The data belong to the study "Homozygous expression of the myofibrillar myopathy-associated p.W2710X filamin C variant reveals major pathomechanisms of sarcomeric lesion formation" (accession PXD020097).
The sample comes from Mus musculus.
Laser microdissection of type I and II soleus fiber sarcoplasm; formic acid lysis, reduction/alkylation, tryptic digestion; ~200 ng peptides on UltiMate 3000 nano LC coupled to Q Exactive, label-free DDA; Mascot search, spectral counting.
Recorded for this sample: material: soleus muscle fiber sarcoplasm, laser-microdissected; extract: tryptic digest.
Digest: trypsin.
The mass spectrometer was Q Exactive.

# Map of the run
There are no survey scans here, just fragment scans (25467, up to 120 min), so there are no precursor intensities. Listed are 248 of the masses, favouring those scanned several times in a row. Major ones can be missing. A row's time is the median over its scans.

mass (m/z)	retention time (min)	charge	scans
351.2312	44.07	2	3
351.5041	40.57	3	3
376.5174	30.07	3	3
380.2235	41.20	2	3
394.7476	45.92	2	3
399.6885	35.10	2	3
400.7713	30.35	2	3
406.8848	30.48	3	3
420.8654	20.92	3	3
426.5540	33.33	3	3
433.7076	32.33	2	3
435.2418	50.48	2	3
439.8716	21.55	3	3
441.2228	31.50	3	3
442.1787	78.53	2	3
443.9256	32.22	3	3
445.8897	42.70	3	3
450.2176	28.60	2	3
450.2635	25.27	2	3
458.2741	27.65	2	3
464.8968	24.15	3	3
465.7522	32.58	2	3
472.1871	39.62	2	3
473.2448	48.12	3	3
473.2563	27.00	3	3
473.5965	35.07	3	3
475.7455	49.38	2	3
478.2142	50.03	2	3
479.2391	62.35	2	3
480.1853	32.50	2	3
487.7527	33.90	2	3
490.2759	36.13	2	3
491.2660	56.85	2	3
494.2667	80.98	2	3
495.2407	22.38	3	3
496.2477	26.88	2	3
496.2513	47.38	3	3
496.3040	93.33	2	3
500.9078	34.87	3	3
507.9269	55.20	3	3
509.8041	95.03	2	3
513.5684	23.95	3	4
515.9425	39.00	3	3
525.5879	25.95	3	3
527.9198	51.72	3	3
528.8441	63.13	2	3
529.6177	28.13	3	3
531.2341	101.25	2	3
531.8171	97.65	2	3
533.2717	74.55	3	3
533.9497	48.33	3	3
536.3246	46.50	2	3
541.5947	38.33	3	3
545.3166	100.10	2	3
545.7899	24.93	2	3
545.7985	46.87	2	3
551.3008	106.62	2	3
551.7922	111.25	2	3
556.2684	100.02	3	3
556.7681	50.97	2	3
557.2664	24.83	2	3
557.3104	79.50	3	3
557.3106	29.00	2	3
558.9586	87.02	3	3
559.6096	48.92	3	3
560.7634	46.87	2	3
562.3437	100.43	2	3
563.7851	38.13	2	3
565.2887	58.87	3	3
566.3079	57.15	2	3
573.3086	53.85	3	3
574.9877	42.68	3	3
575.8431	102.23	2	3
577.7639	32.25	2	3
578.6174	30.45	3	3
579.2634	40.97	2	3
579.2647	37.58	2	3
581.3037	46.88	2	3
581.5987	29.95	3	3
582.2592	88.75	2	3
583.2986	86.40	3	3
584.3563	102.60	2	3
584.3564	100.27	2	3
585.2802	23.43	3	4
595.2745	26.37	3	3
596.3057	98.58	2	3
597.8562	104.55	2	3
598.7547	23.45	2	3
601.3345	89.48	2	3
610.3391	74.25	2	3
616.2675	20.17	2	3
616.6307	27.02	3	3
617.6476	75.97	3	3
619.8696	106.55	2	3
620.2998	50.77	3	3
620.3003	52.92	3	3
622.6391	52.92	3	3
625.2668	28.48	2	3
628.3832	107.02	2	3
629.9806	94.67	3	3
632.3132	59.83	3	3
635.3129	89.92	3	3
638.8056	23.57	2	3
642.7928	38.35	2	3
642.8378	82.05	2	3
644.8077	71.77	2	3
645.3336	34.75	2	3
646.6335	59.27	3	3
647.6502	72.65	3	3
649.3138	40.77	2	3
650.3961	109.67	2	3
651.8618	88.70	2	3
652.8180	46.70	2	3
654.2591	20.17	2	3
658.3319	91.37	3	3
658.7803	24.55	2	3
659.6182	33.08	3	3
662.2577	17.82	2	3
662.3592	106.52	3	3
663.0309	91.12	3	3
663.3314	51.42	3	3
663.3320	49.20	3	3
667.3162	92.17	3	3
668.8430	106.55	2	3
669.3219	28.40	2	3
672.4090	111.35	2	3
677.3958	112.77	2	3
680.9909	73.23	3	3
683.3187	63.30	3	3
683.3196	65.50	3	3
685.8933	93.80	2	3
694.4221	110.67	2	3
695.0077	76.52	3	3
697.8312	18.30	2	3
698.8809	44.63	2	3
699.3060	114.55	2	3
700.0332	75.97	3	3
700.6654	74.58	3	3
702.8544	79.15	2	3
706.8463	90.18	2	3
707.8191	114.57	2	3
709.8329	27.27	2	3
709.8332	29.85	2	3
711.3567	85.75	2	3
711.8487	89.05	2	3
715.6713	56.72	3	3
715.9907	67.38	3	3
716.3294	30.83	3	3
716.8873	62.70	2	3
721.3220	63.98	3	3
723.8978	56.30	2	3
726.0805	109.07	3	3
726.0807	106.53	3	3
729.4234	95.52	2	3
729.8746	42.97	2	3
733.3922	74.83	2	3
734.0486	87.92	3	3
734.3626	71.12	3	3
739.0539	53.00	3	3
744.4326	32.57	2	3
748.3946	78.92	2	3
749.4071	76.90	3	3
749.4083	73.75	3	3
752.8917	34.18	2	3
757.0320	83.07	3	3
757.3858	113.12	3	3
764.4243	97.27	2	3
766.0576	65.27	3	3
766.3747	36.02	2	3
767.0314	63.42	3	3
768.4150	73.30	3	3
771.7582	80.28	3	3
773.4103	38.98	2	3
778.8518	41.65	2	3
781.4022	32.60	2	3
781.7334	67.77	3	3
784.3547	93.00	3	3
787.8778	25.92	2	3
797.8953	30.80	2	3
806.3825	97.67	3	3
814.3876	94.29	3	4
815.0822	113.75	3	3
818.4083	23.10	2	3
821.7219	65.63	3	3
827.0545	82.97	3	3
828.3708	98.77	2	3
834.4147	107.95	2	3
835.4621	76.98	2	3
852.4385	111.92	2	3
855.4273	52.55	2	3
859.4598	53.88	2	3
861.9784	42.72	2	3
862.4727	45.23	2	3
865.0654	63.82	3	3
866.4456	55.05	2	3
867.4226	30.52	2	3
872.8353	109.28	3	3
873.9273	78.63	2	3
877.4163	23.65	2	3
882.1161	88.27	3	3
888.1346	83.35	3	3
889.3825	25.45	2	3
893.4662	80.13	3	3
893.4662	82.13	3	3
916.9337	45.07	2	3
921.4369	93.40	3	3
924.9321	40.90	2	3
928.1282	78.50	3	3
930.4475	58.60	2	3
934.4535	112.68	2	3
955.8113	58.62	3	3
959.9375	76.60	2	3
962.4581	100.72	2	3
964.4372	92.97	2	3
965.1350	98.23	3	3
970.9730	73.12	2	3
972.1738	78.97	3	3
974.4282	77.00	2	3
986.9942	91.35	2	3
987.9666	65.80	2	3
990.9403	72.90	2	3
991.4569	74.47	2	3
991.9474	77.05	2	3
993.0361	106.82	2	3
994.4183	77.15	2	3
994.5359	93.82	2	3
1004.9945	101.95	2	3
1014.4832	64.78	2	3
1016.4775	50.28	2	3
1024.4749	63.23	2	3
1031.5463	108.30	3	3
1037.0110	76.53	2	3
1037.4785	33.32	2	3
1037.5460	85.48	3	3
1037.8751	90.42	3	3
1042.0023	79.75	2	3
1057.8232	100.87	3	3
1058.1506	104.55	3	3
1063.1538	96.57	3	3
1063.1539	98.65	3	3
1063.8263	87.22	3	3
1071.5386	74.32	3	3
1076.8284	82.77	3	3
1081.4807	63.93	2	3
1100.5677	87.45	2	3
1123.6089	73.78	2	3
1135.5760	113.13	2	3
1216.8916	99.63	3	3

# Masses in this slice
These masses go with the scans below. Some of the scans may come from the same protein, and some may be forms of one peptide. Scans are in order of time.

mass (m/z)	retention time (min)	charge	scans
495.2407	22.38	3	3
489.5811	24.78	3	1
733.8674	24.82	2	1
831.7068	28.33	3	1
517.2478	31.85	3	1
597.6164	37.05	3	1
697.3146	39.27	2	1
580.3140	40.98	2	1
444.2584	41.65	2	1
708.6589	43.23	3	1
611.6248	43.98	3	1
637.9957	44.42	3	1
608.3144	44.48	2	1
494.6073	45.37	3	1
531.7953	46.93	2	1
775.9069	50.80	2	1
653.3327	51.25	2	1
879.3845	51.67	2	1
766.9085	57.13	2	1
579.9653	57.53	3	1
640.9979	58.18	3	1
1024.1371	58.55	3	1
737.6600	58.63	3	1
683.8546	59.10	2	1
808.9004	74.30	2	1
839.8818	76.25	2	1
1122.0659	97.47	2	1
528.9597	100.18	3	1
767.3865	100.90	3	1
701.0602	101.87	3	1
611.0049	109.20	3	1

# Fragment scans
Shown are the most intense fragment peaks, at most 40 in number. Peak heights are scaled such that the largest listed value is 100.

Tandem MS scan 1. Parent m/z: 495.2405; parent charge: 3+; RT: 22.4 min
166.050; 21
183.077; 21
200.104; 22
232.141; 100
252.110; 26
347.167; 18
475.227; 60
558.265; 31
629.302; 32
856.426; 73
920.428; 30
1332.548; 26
Leading candidate: AQINHNIAM[Oxidation]QN[Deamidated]GR - 90%
From: Myozenin-2 (Myoz2, Q9JJW5)
Assigned peaks: 232.141 = y2+, 856.426 = y8-CH4SO+, 475.227 = y4+, 629.302 = y6-CH4SO+, 558.265 = y5-CH4SO+, 920.428 = y8+, 252.110 = int NH, 200.104 = b2+, 183.077 = b2-NH3+, 347.167 = y3+

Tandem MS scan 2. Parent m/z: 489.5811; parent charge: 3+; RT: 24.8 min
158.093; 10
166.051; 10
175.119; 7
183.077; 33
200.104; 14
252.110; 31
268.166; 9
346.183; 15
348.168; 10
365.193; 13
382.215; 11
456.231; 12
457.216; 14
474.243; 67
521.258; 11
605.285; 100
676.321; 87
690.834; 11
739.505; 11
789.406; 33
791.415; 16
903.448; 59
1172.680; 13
Leading candidate: AQINHNIAMQNGR - 99%
From: Myozenin-2 (Myoz2, Q9JJW5)
Assigned peaks: 605.285 = y5+, 676.321 = y6+, 474.243 = y4+, 903.448 = y8+, 183.077 = b2-NH3+, 789.406 = y7+, 252.110 = int NH, 791.415 = b7+, 346.183 = y3+, 200.104 = b2+, 457.216 = y4-NH3+, 365.193 = int INH, 456.231 = y4-H2O+, 158.093 = y1-NH3+, 175.119 = y1+

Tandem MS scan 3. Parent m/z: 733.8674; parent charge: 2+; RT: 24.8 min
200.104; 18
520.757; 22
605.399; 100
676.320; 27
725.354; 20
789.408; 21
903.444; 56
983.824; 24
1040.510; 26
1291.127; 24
The same neutral mass as scan 2, in a different charge state and at about the same time. Recurring here: that scan's b2+, y6+, y7+ and y8+.
Leading candidate: AQINHNIAMQNGR - 90%
From: Myozenin-2 (Myoz2, Q9JJW5)
Assigned peaks: 903.444 = y8+, 676.320 = y6+, 1040.510 = y9+, 520.757 = y9++, 789.408 = y7+, 725.354 = p-NH3++, 200.104 = b2+

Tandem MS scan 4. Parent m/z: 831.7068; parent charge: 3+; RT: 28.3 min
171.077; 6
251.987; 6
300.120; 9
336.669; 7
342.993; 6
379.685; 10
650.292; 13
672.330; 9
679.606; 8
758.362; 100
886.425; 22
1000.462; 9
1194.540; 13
Leading candidate: GDAGPAGPKGEP[Oxidation]GSP[Oxidation]GENGAP[Oxidation]GQMGPR - 30%; or other - 70%
From: Collagen alpha-1(I) chain (Col1a1, P11087), if the peptide is right
Assigned peaks: 758.362 = y7+, 886.425 = y9+, 650.292 = y13++, 1194.540 = b14+, 379.685 = y7++, 1000.462 = y10+, 300.120 = int GEP[Oxidation], 171.077 = int P[Oxidation]G

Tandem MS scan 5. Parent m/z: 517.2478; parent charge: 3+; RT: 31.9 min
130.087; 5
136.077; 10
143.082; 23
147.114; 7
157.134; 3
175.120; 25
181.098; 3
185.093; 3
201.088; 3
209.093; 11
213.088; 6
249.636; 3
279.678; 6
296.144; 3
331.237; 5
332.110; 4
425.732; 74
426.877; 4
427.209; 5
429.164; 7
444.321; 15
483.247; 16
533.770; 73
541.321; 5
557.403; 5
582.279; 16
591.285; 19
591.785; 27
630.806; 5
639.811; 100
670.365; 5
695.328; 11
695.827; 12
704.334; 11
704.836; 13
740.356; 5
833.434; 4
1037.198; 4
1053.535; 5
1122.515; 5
Leading candidate: AAEPDTDYENLRR - 99%
From: Ryanodine receptor 1 (Ryr1, E9PZQ0)
Assigned peaks: 639.811 = y10++, 425.732 = y6++, 533.770 = y8++, 591.785 = y9++ 13C, 175.120 = y1+, 143.082 = b2+, 591.285 = y9++, 483.247 = y7++, 582.279 = y9-H2O++, 704.836 = y11++ 13C, 695.827 = y11-H2O++ 13C, 704.334 = y11++, 695.328 = y11-H2O++, 136.077 = imm Y, 429.164 = int PDTD, 279.678 = y4++, 213.088 = int PD, 630.806 = y10-H2O++, 427.209 = y10+++ 13C, 670.365 = y5-NH3+, 541.321 = y4-NH3+, 833.434 = y6-NH3+, 332.110 = int DTD, 426.877 = y10+++, 201.088 = int AE, 185.093 = int PD-CO

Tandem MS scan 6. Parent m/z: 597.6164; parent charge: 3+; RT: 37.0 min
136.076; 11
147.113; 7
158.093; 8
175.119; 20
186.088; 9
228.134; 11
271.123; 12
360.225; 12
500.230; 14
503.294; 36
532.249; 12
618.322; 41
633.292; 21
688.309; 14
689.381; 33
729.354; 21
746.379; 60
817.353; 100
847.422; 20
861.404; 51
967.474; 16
Leading candidate: MRPDSTEIDQDTINR - 99%
From: Collagen alpha-2(VI) chain (Col6a2, Q02788)
Assigned peaks: 817.353 = b7+, 746.379 = y6+, 861.404 = y7+, 618.322 = y5+, 503.294 = y4+, 729.354 = y6-NH3+, 175.119 = y1+, 688.309 = b6+, 500.230 = b4+, 271.123 = b2-NH3+, 228.134 = int IN, 158.093 = y1-NH3+

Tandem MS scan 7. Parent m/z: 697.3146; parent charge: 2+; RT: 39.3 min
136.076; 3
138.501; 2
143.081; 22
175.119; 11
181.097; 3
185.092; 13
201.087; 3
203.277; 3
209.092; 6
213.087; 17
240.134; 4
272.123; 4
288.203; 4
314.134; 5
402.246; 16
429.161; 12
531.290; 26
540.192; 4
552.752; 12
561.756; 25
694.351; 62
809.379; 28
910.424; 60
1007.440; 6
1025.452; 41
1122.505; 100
Relative to scan 5, the neutral mass is about 156.11 Da lighter. Shared peaks include that scan's b2+ and y1+. Shifted by that mass, divided by the ion's charge: that scan's y10++ to 561.756 (y9++ here).
Leading candidate: AAEPDTDYENLR - 99%
From: Ryanodine receptor 1 (Ryr1, E9PZQ0)
Assigned peaks: 1122.505 = y9+, 694.351 = y5+, 910.424 = y7+, 1025.452 = y8+, 809.379 = y6+, 531.290 = y4+, 561.756 = y9++, 143.081 = b2+, 213.087 = int PD, 402.246 = y3+, 185.092 = int PD-CO, 552.752 = y9-H2O++, 429.161 = int PDTD, 175.119 = y1+, 1007.440 = y8-H2O+, 314.134 = int PDT, 288.203 = y2+, 272.123 = b3+, 201.087 = int AE, 136.076 = imm Y

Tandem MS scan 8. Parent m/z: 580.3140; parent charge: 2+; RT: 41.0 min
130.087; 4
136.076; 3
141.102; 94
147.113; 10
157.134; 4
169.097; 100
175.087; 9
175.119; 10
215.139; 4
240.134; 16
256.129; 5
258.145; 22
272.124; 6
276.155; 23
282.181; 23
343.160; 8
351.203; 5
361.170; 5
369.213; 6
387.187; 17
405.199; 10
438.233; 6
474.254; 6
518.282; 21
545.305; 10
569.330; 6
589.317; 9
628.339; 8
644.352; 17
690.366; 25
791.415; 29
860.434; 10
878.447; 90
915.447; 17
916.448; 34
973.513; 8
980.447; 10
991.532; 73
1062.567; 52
Leading candidate: PALSTTALEEK - 99%
From: Triadin (Trdn, E9Q9K5)
Assigned peaks: 169.097 = b2+, 141.102 = a2+, 878.447 = y8+, 991.532 = y9+, 1062.567 = y10+, 791.415 = y7+, 690.366 = y6+, 276.155 = y2+, 282.181 = b3+, 258.145 = y2-H2O+, 518.282 = y4+, 387.187 = y3-H2O+, 147.113 = y1+, 405.199 = y3+, 860.434 = y8-H2O+, 589.317 = y5+, 973.513 = y9-H2O+, 369.213 = b4+, 361.170 = int STTA, 351.203 = b4-H2O+, 130.087 = y1-NH3+

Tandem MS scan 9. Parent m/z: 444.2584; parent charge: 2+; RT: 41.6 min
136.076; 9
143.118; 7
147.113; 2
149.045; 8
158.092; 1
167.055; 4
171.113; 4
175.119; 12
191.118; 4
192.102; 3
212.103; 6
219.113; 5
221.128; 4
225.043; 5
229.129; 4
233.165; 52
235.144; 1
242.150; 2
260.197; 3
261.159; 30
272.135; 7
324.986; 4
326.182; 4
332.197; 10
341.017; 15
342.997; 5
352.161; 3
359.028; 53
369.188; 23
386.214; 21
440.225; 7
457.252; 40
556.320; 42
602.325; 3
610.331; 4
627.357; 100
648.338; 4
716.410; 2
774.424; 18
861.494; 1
Leading candidate: LFAVAPNR - 99%
From: Collagen alpha-2(VI) chain (Col6a2, Q02788)
Assigned peaks: 627.357 = y6+, 233.165 = a2+, 556.320 = y5+, 457.252 = y4+, 261.159 = b2+, 369.188 = y3-NH3+, 386.214 = y3+, 774.424 = y7+, 175.119 = y1+, 332.197 = b3+, 440.225 = y4-NH3+, 143.118 = int AV-CO, 272.135 = y2-NH3+, 212.103 = int PN, 219.113 = int FA, 191.118 = int FA-CO, 610.331 = y6-NH3+, 229.129 = y4++, 171.113 = int AV, 242.150 = int AVA, 158.092 = y1-NH3+

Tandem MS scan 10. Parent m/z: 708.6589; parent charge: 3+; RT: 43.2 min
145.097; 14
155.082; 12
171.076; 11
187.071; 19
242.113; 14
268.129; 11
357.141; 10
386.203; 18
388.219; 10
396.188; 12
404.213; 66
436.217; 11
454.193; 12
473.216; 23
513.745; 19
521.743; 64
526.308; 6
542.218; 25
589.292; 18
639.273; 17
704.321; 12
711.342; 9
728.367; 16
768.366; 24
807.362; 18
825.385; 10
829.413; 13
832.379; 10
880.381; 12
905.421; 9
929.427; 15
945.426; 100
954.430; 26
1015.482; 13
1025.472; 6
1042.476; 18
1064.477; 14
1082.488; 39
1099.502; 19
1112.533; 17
Leading candidate: GEAGPP[Oxidation]GPAGFAGP[Oxidation]P[Oxidation]GADGQP[Oxidation]GAK - 35%; or other - 65%
From: Collagen alpha-1(I) chain (Col1a1, P11087), if the peptide is right
Assigned peaks: 521.743 = y11++, 1082.488 = b13+, 954.430 = b11+, 542.218 = int P[Oxidation]GADGQ, 1099.502 = y12+, 187.071 = b2+, 1042.476 = y11+, 807.362 = b10+, 929.427 = y10+, 242.113 = int AGP[Oxidation], 1064.477 = b13-H2O+, 396.188 = int P[Oxidation]GPAG, 268.129 = int GPP[Oxidation], 436.217 = int PP[Oxidation]GPA, 357.141 = int P[Oxidation]GAD, 388.219 = y4+, 905.421 = y20++, 1025.472 = b12+

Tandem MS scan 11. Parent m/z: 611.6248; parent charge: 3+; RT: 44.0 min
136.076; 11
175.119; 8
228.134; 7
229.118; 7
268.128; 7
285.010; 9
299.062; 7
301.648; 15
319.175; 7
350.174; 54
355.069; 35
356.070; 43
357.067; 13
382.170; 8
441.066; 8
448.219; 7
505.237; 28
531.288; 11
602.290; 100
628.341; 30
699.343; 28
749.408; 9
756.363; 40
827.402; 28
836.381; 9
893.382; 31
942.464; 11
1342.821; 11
Leading candidate: GPP[Oxidation]GPM[Oxidation]GPP[Oxidation]GLAGPPGESGR - 25%; or GPP[Oxidation]GPMGP[Oxidation]P[Oxidation]GLAGPPGESGR - 15%; or GPP[Oxidation]GP[Oxidation]MGPP[Oxidation]GLAGPPGESGR - 15%; or GP[Oxidation]P[Oxidation]GPMGPP[Oxidation]GLAGPPGESGR - 5%; or other - 40%
These differ only in where the modification sits.
From: Collagen alpha-1(I) chain (Col1a1, P11087), if the peptide is right
Assigned peaks (first sequence): 602.290 = y6+, 350.174 = y7++, 756.363 = y8+, 893.382 = b10+, 505.237 = y5+, 827.402 = y9+, 699.343 = y7+, 301.648 = y6++, 942.464 = b11-CH4SO+, 175.119 = y1+, 448.219 = y4+, 319.175 = y3+, 268.128 = b3+

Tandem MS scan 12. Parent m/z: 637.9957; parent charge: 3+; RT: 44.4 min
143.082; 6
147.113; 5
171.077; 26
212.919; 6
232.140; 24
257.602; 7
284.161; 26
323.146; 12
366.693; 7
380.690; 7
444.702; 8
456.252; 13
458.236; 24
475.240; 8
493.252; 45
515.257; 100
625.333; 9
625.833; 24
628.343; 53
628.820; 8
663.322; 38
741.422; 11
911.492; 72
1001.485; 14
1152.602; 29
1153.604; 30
Leading candidate: GHQGLP[Oxidation]GPP[Oxidation]GAP[Oxidation]GLIGPEGR - 75%; or other - 25%
From: Collagen, type XXII, alpha 1 (Col22a1, E9Q7P1), if the peptide is right
Assigned peaks: 515.257 = y5+, 911.492 = y9+, 628.343 = y6+, 493.252 = b5+, 663.322 = b7+, 1153.604 = y12+ 13C, 1152.602 = y12+, 284.161 = int GLP[Oxidation], 171.077 = int P[Oxidation]G, 232.140 = y2+, 458.236 = y4+, 1001.485 = b11+, 456.252 = y9++, 323.146 = b3+, 741.422 = y7+, 625.333 = y13++, 475.240 = b5-H2O+, 380.690 = b8++, 143.082 = int P[Oxidation]G-CO

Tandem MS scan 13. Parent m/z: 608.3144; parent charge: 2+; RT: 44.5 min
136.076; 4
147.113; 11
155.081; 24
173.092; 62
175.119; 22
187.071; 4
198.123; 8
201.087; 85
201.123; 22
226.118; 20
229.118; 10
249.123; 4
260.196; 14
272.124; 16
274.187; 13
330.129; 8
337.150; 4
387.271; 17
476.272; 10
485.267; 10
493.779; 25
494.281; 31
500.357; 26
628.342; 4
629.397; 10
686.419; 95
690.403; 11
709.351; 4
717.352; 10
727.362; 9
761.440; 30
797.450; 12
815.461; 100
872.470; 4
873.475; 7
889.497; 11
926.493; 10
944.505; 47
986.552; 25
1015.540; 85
Leading candidate: AEAEEGELLVR - 99%
From: Ryanodine receptor 1 (Ryr1, E9PZQ0)
Assigned peaks: 815.461 = y7+, 686.419 = y6+, 201.087 = b2+, 1015.540 = y9+, 173.092 = a2+, 944.505 = y8+, 500.357 = y4+, 175.119 = y1+, 387.271 = y3+, 272.124 = b3+, 274.187 = y2+, 797.450 = y7-H2O+, 629.397 = y5+, 926.493 = y8-H2O+, 330.129 = int EAE, 187.071 = int EG

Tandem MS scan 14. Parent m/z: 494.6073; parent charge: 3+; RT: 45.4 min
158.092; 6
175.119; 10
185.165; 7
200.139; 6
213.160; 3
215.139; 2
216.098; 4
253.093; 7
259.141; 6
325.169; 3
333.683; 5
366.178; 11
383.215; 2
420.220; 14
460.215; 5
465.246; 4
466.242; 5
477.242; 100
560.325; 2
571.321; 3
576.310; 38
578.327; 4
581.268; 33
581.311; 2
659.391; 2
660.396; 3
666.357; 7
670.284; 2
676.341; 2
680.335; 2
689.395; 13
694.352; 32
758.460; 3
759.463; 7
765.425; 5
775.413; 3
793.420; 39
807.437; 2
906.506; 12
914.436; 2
Leading candidate: SQIHDIVLVGGSTR - 99%
From: Heat shock cognate 71 kDa protein (Hspa8, P63017)
Assigned peaks: 477.242 = y5+, 793.420 = b7+, 576.310 = y6+, 581.268 = b5+, 694.352 = b6+, 420.220 = y4+, 689.395 = y7+, 906.506 = b8+, 366.178 = int IHD, 175.119 = y1+, 666.357 = a6+, 185.165 = int IV-CO, 253.093 = int HD, 259.141 = y2-NH3+, 158.092 = y1-NH3+, 460.215 = y5-NH3+, 466.242 = b4+, 765.425 = a7+, 465.246 = int HDIV, 216.098 = b2+, 213.160 = int IV, 775.413 = b7-H2O+, 676.341 = b6-H2O+

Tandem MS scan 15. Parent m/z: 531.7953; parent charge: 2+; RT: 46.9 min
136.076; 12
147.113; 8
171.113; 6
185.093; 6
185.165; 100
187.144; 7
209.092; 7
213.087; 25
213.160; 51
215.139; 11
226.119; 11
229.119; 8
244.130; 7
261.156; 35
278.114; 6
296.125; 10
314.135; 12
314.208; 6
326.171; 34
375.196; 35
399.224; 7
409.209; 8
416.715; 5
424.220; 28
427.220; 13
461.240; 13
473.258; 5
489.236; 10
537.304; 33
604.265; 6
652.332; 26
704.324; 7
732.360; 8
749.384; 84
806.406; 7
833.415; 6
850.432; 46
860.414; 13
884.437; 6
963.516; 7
Leading candidate: VLTPDLYNK - 99%
From: Creatine kinase M-type (Ckm, P07310)
Assigned peaks: 185.165 = a2+, 749.384 = y6+, 213.160 = b2+, 850.432 = y7+, 375.196 = y6++, 261.156 = y2+, 326.171 = int PDL, 537.304 = y4+, 424.220 = y3+, 652.332 = y5+, 213.087 = int PD, 427.220 = int LTPD, 314.135 = int TPD, 136.076 = imm Y, 215.139 = int LT, 489.236 = int PDLY, 296.125 = int TPD-H2O, 229.119 = int DL, 732.360 = y6-NH3+, 147.113 = y1+, 244.130 = y2-NH3+, 187.144 = int LT-CO, 963.516 = y8+, 314.208 = b3+, 278.114 = int YN, 185.093 = int PD-CO, 473.258 = y8-H2O++, 416.715 = y7-H2O++

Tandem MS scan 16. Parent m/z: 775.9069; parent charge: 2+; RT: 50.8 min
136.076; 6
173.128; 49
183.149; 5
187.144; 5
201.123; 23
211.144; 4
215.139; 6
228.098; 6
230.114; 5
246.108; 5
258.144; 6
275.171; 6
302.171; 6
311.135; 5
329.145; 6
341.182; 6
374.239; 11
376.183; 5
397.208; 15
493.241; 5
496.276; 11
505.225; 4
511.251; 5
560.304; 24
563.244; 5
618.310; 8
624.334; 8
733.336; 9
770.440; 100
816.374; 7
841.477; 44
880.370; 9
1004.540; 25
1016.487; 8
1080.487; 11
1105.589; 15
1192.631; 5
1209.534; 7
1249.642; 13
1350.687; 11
Leading candidate: SITGSTYAPIGEVQK - 99%
From: Sarcoplasmic/endoplasmic reticulum calcium ATPase 2 (Atp2a2, O55143)
Assigned peaks: 770.440 = y7+, 173.128 = a2+, 841.477 = y8+, 1004.540 = y9+, 560.304 = y5+, 201.123 = b2+, 397.208 = int PIGE, 1105.589 = y10+, 1249.642 = y12+, 1350.687 = y13+, 374.239 = y3+, 496.276 = int PIGEV, 624.334 = int PIGEVQ, 341.182 = b4-H2O+, 215.139 = int IT, 258.144 = y2-NH3+, 302.171 = b3+, 136.076 = imm Y, 275.171 = y2+, 228.098 = int TGS-H2O, 183.149 = int PI-CO, 187.144 = int IT-CO, 1192.631 = y11+, 246.108 = int TGS, 211.144 = int PI

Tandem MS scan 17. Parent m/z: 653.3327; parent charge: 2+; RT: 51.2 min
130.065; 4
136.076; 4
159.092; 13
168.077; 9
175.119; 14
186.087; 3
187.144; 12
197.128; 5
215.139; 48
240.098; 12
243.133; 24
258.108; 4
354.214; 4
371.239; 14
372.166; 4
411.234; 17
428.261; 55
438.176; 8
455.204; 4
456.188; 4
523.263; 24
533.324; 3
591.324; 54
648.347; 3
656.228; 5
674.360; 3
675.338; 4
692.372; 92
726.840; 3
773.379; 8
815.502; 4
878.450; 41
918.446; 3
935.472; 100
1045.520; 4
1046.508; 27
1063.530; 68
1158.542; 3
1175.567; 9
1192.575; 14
Leading candidate: IEQGWTYGPVR - 99%
From: Ryanodine receptor 1 (Ryr1, E9PZQ0)
Assigned peaks: 935.472 = y8+, 692.372 = y6+, 1063.530 = y9+, 428.261 = y4+, 591.324 = y5+, 215.139 = a2+, 878.450 = y7+, 1046.508 = y9-NH3+, 243.133 = b2+, 523.263 = y9-H2O++, 411.234 = y4-NH3+, 175.119 = y1+, 1192.575 = y10+, 371.239 = y3+, 159.092 = imm W, 240.098 = int EQ-H2O, 197.128 = int PV, 1045.520 = y9-H2O+, 354.214 = y3-NH3+, 372.166 = int QGW, 258.108 = int EQ, 675.338 = y6-NH3+, 136.076 = imm Y, 918.446 = y8-NH3+, 674.360 = y6-H2O+, 186.087 = int QG

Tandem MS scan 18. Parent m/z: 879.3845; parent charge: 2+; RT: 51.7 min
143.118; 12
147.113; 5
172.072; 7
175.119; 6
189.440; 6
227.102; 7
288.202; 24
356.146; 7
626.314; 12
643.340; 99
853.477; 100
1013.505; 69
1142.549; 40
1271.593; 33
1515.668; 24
Leading candidate: NGADEEEC[Carbamidomethyl]PLPEEIR - 99%
From: Ryanodine receptor 1 (Ryr1, E9PZQ0)
Assigned peaks: 853.477 = y7+, 643.340 = y5+, 1013.505 = y8+, 1142.549 = y9+, 1271.593 = y10+, 1515.668 = y12+, 288.202 = y2+, 626.314 = y5-NH3+, 356.146 = int PEE, 172.072 = b2+, 227.102 = int PE, 175.119 = y1+

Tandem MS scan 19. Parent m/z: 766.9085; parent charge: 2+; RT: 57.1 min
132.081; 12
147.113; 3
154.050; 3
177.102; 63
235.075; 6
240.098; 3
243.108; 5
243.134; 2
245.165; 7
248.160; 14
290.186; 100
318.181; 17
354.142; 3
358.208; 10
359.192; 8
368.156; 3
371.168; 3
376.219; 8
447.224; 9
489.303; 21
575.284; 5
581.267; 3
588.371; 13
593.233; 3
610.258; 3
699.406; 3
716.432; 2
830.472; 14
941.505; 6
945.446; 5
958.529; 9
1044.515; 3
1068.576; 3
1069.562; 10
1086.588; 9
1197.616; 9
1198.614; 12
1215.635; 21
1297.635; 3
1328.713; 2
Leading candidate: [Carbamidomethyl]-FLEQQNQVLQTK - 80%; or other - 20%
From: Keratin, type II cytoskeletal 1 (KRT1, P04264, Homo sapiens) (or a close relative), a common contaminant, if the peptide is right
Assigned peaks: 290.186 = a2+, 177.102 = a1+, 1215.635 = y10+, 489.303 = y4+, 318.181 = b2+, 248.160 = y2+, 830.472 = y7+, 588.371 = y5+, 1198.614 = y10-NH3+, 1069.562 = y9-NH3+, 358.208 = y3-H2O+, 1086.588 = y9+, 958.529 = y8+, 447.224 = b3+, 1197.616 = y10-H2O+, 359.192 = y3-NH3+, 376.219 = y3+, 941.505 = y8-NH3+, 945.446 = b7+, 243.108 = int QN, 575.284 = b4+, 371.168 = int QQN, 147.113 = y1+, 699.406 = y6-NH3+, 1068.576 = y9-H2O+, 1044.515 = b8+, 243.134 = int LE, 716.432 = y6+, 1328.713 = y11+

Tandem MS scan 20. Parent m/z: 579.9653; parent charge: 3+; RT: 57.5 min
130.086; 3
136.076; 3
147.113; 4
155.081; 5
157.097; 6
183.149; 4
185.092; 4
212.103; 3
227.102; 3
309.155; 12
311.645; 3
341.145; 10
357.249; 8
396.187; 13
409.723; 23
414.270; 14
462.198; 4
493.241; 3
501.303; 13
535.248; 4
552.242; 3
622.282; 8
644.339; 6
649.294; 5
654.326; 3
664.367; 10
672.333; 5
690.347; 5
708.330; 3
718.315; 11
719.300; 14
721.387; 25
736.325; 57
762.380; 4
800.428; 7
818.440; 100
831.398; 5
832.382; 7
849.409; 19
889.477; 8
Leading candidate: SPPNPENIAPGYSGPLK - 98%
From: Myozenin-2 (Myoz2, Q9JJW5)
Assigned peaks: 818.440 = y8+, 736.325 = b7+, 721.387 = y7+, 409.723 = y8++, 849.409 = b8+, 414.270 = y4+, 719.300 = b7-NH3+, 501.303 = y5+, 396.187 = b4+, 309.155 = int PPN, 718.315 = b7-H2O+, 341.145 = int NPE, 664.367 = y6+, 357.249 = y3+, 622.282 = b6+, 889.477 = y9+, 800.428 = y8-H2O+, 832.382 = b8-NH3+, 157.097 = a2+, 831.398 = b8-H2O+, 649.294 = int PPNPEN, 155.081 = int PG, 535.248 = int PPNPE, 147.113 = y1+, 462.198 = int PGYSG, 185.092 = b2+, 136.076 = imm Y, 212.103 = int PN, 227.102 = int PE, 708.330 = a7+, 552.242 = int PNPEN, 493.241 = b5+, 130.086 = y1-NH3+

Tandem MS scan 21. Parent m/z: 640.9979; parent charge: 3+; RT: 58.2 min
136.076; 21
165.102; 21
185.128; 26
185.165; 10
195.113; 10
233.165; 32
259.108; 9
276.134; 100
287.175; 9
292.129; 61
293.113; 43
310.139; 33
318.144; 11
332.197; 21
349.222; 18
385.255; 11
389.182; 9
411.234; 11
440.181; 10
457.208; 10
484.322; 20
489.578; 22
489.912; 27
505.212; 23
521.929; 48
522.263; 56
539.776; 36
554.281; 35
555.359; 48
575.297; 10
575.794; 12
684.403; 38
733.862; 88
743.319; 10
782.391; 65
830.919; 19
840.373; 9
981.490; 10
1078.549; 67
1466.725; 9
Leading candidate: FLPPPGYAPC[Carbamidomethyl]HEAVLPR - 99%
From: Ryanodine receptor 1 (Ryr1, E9PZQ0)
Assigned peaks: 733.862 = y13++, 1078.549 = y9+, 782.391 = y14++, 292.129 = int GYA, 522.263 = y14+++ 13C, 521.929 = y14+++, 555.359 = y5+, 684.403 = y6+, 539.776 = y9++, 554.281 = y15+++, 233.165 = a2+, 136.076 = imm Y, 484.322 = y4+, 830.919 = y15++, 575.794 = y10++ 13C, 385.255 = y3+, 411.234 = y7++, 318.144 = int PGY, 575.297 = y10++, 195.113 = int PP, 981.490 = y8+, 389.182 = int PGYA, 1466.725 = y13+

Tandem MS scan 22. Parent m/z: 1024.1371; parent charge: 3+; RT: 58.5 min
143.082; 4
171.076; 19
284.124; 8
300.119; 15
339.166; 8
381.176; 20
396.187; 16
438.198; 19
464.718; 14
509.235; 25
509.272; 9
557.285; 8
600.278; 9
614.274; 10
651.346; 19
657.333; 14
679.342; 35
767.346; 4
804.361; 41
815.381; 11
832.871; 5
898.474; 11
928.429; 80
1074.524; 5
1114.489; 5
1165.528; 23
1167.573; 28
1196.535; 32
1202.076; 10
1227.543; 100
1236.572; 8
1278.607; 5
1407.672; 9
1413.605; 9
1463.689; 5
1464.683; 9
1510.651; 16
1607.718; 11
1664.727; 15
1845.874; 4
Leading candidate: GLP[Oxidation]GPP[Oxidation]GAP[Oxidation]GPQGFQGPPGEP[Oxidation]GEP[Oxidation]GGSGPMGPR - 30%; or other - 70%
From: Collagen alpha-1(I) chain (Col1a1, P11087), if the peptide is right
Assigned peaks: 1227.543 = y13+, 928.429 = y10+, 804.361 = y17++, 679.342 = b8+, 1196.535 = y25++, 509.235 = int P[Oxidation]GPP[Oxidation]GA, 381.176 = int P[Oxidation]GPP[Oxidation], 171.076 = int P[Oxidation]G, 651.346 = a8+, 438.198 = int P[Oxidation]GPP[Oxidation]G, 1510.651 = y16+, 396.187 = int P[Oxidation]GPQ, 300.119 = int GEP[Oxidation], 1664.727 = y18+, 464.718 = y10++, 815.381 = y9+, 1607.718 = y17+, 614.274 = y13++, 600.278 = int P[Oxidation]GPQGF, 1413.605 = y15+, 557.285 = y5+, 284.124 = int PGE, 339.166 = int PP[Oxidation]GA, 1463.689 = b16+, 1074.524 = b12+, 1114.489 = y12+, 832.871 = y18++, 1278.607 = b14+, 143.082 = int P[Oxidation]G-CO

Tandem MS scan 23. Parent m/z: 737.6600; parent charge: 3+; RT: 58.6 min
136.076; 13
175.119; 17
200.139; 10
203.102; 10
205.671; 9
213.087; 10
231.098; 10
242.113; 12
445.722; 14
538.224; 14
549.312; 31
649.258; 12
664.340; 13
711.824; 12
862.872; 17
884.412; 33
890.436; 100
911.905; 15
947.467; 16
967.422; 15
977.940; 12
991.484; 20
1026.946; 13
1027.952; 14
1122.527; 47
Leading candidate: ASTEVDGEHYMTPEDFVQR - 99%
From: Electrogenic aspartate/glutamate antiporter SLC25A12, mitochondrial (Slc25a12, Q8BH59)
Assigned peaks: 890.436 = y7+, 1122.527 = y9+, 549.312 = y4+, 991.484 = y8+, 175.119 = y1+, 911.905 = y15++, 967.422 = y16-H2O++, 445.722 = y7++, 1026.946 = y17++, 136.076 = imm Y, 664.340 = y5+, 711.824 = y11++, 242.113 = b3-H2O+, 231.098 = int TE, 213.087 = int TE-H2O, 203.102 = int TE-CO

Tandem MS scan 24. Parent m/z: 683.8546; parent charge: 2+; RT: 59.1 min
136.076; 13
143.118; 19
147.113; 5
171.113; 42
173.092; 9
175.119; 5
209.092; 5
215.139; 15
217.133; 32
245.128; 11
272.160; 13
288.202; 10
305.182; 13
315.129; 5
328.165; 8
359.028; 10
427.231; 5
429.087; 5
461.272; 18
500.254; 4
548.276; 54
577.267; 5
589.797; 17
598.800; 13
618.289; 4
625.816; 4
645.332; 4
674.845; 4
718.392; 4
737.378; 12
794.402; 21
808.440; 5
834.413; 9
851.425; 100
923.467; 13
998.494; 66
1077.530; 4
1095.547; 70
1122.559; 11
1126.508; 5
Leading candidate: VATPFGGFEK[Formyl]ASK - 90%
From: Myozenin-2 (Myoz2, Q9JJW5)
Assigned peaks: 851.425 = y8+, 1095.547 = y10+, 998.494 = y9+, 548.276 = y10++, 171.113 = b2+, 217.133 = int PF-CO, 794.402 = y7+, 143.118 = a2+, 461.272 = y4+, 589.797 = y11-H2O++, 272.160 = b3+, 598.800 = y11++, 305.182 = y3+, 737.378 = y6+, 245.128 = int PF, 173.092 = int AT, 147.113 = y1+, 674.845 = p-H2O++, 1077.530 = y10-H2O+

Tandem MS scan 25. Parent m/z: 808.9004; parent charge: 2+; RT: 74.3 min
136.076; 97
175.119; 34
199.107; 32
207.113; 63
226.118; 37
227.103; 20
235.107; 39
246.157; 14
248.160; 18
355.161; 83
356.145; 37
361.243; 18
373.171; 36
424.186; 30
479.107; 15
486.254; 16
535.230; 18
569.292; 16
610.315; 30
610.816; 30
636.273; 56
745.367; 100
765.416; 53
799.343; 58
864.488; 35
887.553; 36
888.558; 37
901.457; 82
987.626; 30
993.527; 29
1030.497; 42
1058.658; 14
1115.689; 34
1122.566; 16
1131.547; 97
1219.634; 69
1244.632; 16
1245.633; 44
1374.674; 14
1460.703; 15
Leading candidate: SFYPEEVSSMVLTK - 98%
From: Heat shock cognate 71 kDa protein (Hspa8, P63017)
Assigned peaks: 136.076 = imm Y, 207.113 = a2+, 765.416 = y7+, 235.107 = b2+, 356.145 = int PEE, 864.488 = y8+, 610.816 = y11++ 13C, 610.315 = y11++, 993.527 = y9+, 361.243 = y3+, 248.160 = y2+, 1122.566 = y10+

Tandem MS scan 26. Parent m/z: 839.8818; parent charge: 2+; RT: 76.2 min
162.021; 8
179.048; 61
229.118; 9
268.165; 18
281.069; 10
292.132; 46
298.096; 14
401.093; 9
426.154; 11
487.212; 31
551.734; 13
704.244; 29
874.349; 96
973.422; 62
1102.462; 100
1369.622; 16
Leading candidate: C[Carbamidomethyl]HQYDGLVELATIC[Carbamidomethyl] - 99%
From: Sarcoplasmic/endoplasmic reticulum calcium ATPase 2 (Atp2a2, O55143)
Assigned peaks: 1102.462 = b9+, 874.349 = b7+, 973.422 = b8+, 179.048 = y1+, 292.132 = y2+, 487.212 = b8++, 704.244 = b5+, 1369.622 = b12-H2O+, 298.096 = b2+, 551.734 = b9++, 426.154 = b3+, 229.118 = int VE

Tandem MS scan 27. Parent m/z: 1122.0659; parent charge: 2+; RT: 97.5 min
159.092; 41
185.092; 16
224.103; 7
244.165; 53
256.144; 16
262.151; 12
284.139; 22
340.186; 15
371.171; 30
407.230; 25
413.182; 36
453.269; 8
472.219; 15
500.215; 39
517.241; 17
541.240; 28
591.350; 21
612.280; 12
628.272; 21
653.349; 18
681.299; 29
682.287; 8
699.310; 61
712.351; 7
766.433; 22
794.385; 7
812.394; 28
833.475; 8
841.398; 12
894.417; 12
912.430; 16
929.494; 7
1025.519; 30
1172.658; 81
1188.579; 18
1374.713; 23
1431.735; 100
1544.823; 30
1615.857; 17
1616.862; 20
Leading candidate: SPWEQAIGSDPELLEALYPK - 99%
From: Myozenin-2 (Myoz2, Q9JJW5)
Assigned peaks: 1431.735 = y13+, 1172.658 = y10+, 699.310 = b6+, 244.165 = y2+, 159.092 = imm W, 500.215 = b4+, 413.182 = int PWE, 371.171 = b3+, 1544.823 = y14+, 681.299 = b6-H2O+, 541.240 = int PWEQ, 812.394 = b7+, 407.230 = y3+, 1374.713 = y12+, 284.139 = int PW, 628.272 = b5+, 591.350 = y5+, 1616.862 = y15+ 13C, 653.349 = int PELLEA, 1615.857 = y15+, 256.144 = int PW-CO, 185.092 = b2+, 340.186 = int PEL, 472.219 = a4+, 612.280 = int PWEQA, 833.475 = y7+, 453.269 = int PELL, 682.287 = b6-NH3+, 794.385 = b7-H2O+

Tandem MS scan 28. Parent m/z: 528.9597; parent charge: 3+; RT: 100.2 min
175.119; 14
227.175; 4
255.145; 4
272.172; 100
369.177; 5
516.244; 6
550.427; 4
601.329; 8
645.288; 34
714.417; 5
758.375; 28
Leading candidate: [Carbamidomethyl]-VPDFELLLLTDPR - 75%; or other - 25%
From: Myozenin-2 (Myoz2, Q9JJW5), if the peptide is right
Assigned peaks: 272.172 = y2+, 645.288 = b5+, 758.375 = b6+, 175.119 = y1+, 601.329 = y5+, 516.244 = b4+, 369.177 = b3+, 714.417 = y6+, 255.145 = y2-NH3+, 227.175 = int LL

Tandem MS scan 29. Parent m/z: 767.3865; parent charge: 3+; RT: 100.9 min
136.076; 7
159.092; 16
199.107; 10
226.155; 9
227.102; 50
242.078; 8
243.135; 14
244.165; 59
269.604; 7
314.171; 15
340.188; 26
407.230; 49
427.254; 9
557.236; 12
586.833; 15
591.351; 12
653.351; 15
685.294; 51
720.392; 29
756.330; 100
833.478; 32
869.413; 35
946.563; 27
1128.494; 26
Relative to scan 27, the neutral mass is about 57.02 Da heavier. Recurring here: that scan's y2+, y3+, y5+ and y7+. Moved by the same mass: that scan's b4+ to 557.236, b5+ to 685.294, b6+ to 756.330, b7+ to 869.413.
Leading candidate: [Carbamidomethyl]-SPWEQAIGSDPELLEALYPK - 75%; or other - 25%
From: Myozenin-2 (Myoz2, Q9JJW5), if the peptide is right
Assigned peaks: 756.330 = b6+, 244.165 = y2+, 685.294 = b5+, 227.102 = int PE, 407.230 = y3+, 869.413 = b7+, 833.478 = y7+, 720.392 = y6+, 946.563 = y8+, 1128.494 = b10+, 340.188 = int PEL, 159.092 = imm W, 586.833 = y10++, 314.171 = int LEA, 653.351 = int PELLEA, 243.135 = int EL, 557.236 = b4+, 591.351 = y5+, 199.107 = int PE-CO, 226.155 = y2-H2O+, 427.254 = int LLEA, 136.076 = imm Y

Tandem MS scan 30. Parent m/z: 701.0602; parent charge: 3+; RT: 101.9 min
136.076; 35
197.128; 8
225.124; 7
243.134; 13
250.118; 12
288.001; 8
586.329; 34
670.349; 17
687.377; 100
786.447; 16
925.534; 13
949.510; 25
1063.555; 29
Leading candidate: ELLLQTNLINYVTSIRPN - 90%
From: Ryanodine receptor 1 (Ryr1, E9PZQ0)
Assigned peaks: 687.377 = y6+, 136.076 = imm Y, 586.329 = y5+, 1063.555 = y9+, 949.510 = y8+, 670.349 = y6-NH3+, 786.447 = y7+, 925.534 = b8+, 243.134 = b2+, 225.124 = b2-H2O+

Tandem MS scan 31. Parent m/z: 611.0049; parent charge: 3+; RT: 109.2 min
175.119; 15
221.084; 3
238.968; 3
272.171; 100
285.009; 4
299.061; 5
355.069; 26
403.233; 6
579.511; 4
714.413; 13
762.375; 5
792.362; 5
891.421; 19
Leading candidate: [Formyl]-FKVPDFELLLLTDPR - 35%; or other - 65%
From: Myozenin-2 (Myoz2, Q9JJW5), if the peptide is right
Assigned peaks: 272.171 = y2+, 891.421 = b7+, 175.119 = y1+, 714.413 = y6+, 403.233 = b3+, 762.375 = b6+

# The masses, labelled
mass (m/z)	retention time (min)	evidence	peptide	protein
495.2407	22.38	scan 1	AQINHNIAM[Oxidation]QN[Deamidated]GR	Myoz2
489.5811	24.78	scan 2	AQINHNIAMQNGR	Myoz2
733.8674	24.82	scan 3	AQINHNIAMQNGR	Myoz2
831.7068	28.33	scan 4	GDAGPAGPKGEP[Oxidation]GSP[Oxidation]GENGAP[Oxidation]GQMGPR (only a guess)	Col1a1, if the peptide is right
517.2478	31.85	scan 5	AAEPDTDYENLRR	Ryr1
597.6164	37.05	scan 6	MRPDSTEIDQDTINR	Col6a2
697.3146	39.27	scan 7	AAEPDTDYENLR	Ryr1
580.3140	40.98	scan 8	PALSTTALEEK	Trdn
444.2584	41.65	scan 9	LFAVAPNR	Col6a2
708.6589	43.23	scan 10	GEAGPP[Oxidation]GPAGFAGP[Oxidation]P[Oxidation]GADGQP[Oxidation]GAK (only a guess)	Col1a1, if the peptide is right
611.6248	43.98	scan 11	GPP[Oxidation]GPM[Oxidation]GPP[Oxidation]GLAGPPGESGR (only a guess)	Col1a1, if the peptide is right
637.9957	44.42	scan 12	GHQGLP[Oxidation]GPP[Oxidation]GAP[Oxidation]GLIGPEGR (uncertain)	Col22a1, if the peptide is right
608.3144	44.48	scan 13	AEAEEGELLVR	Ryr1
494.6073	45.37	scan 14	SQIHDIVLVGGSTR	Hspa8
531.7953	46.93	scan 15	VLTPDLYNK	Ckm
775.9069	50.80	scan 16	SITGSTYAPIGEVQK	Atp2a2
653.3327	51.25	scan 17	IEQGWTYGPVR	Ryr1
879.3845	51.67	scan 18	NGADEEEC[Carbamidomethyl]PLPEEIR	Ryr1
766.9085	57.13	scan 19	[Carbamidomethyl]-FLEQQNQVLQTK (uncertain)	KRT1 of Homo sapiens (or a close relative), a contaminant, if the peptide is right
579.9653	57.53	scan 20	SPPNPENIAPGYSGPLK	Myoz2
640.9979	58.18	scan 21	FLPPPGYAPC[Carbamidomethyl]HEAVLPR	Ryr1
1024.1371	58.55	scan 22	GLP[Oxidation]GPP[Oxidation]GAP[Oxidation]GPQGFQGPPGEP[Oxidation]GEP[Oxidation]GGSGPMGPR (only a guess)	Col1a1, if the peptide is right
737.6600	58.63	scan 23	ASTEVDGEHYMTPEDFVQR	Slc25a12
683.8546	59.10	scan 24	VATPFGGFEK[Formyl]ASK	Myoz2
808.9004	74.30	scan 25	SFYPEEVSSMVLTK	Hspa8
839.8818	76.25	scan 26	C[Carbamidomethyl]HQYDGLVELATIC[Carbamidomethyl]	Atp2a2
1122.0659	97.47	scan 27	SPWEQAIGSDPELLEALYPK	Myoz2
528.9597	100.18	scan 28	[Carbamidomethyl]-VPDFELLLLTDPR (uncertain)	Myoz2, if the peptide is right
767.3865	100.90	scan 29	[Carbamidomethyl]-SPWEQAIGSDPELLEALYPK (uncertain)	Myoz2, if the peptide is right
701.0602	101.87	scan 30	ELLLQTNLINYVTSIRPN	Ryr1
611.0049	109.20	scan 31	[Formyl]-FKVPDFELLLLTDPR (only a guess)	Myoz2, if the peptide is right

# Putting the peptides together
- Scans 1, 2, 3, 20, 24 and 27: 4 peptides of Myozenin-2 (Myoz2, Q9JJW5). These scans cover residues 79-91, 116-132, 150-169 and 188-200 of its 264 residues. Scans 28, 29 and 31 may belong here too.
- Scans 5, 7, 13, 17, 18, 21 and 30: 7 peptides of Ryanodine receptor 1 (Ryr1, E9PZQ0). These scans cover residues 631-648, 803-819, 888-898, 1326-1338, 2015-2029 and 3386-3396 of its 5035 residues.
- Scans 6 and 9: 2 peptides of Collagen alpha-2(VI) chain (Col6a2, Q02788). These scans cover residues 202-209 and 234-248 of its 1034 residues.
- Scans 14 and 25: 2 peptides of Heat shock cognate 71 kDa protein (Hspa8, P63017). These scans cover residues 113-126 and 329-342 of its 646 residues.
- Scans 16 and 26: 2 peptides of Sarcoplasmic/endoplasmic reticulum calcium ATPase 2 (Atp2a2, O55143). These scans cover residues 383-397 and 404-417 of its 1044 residues.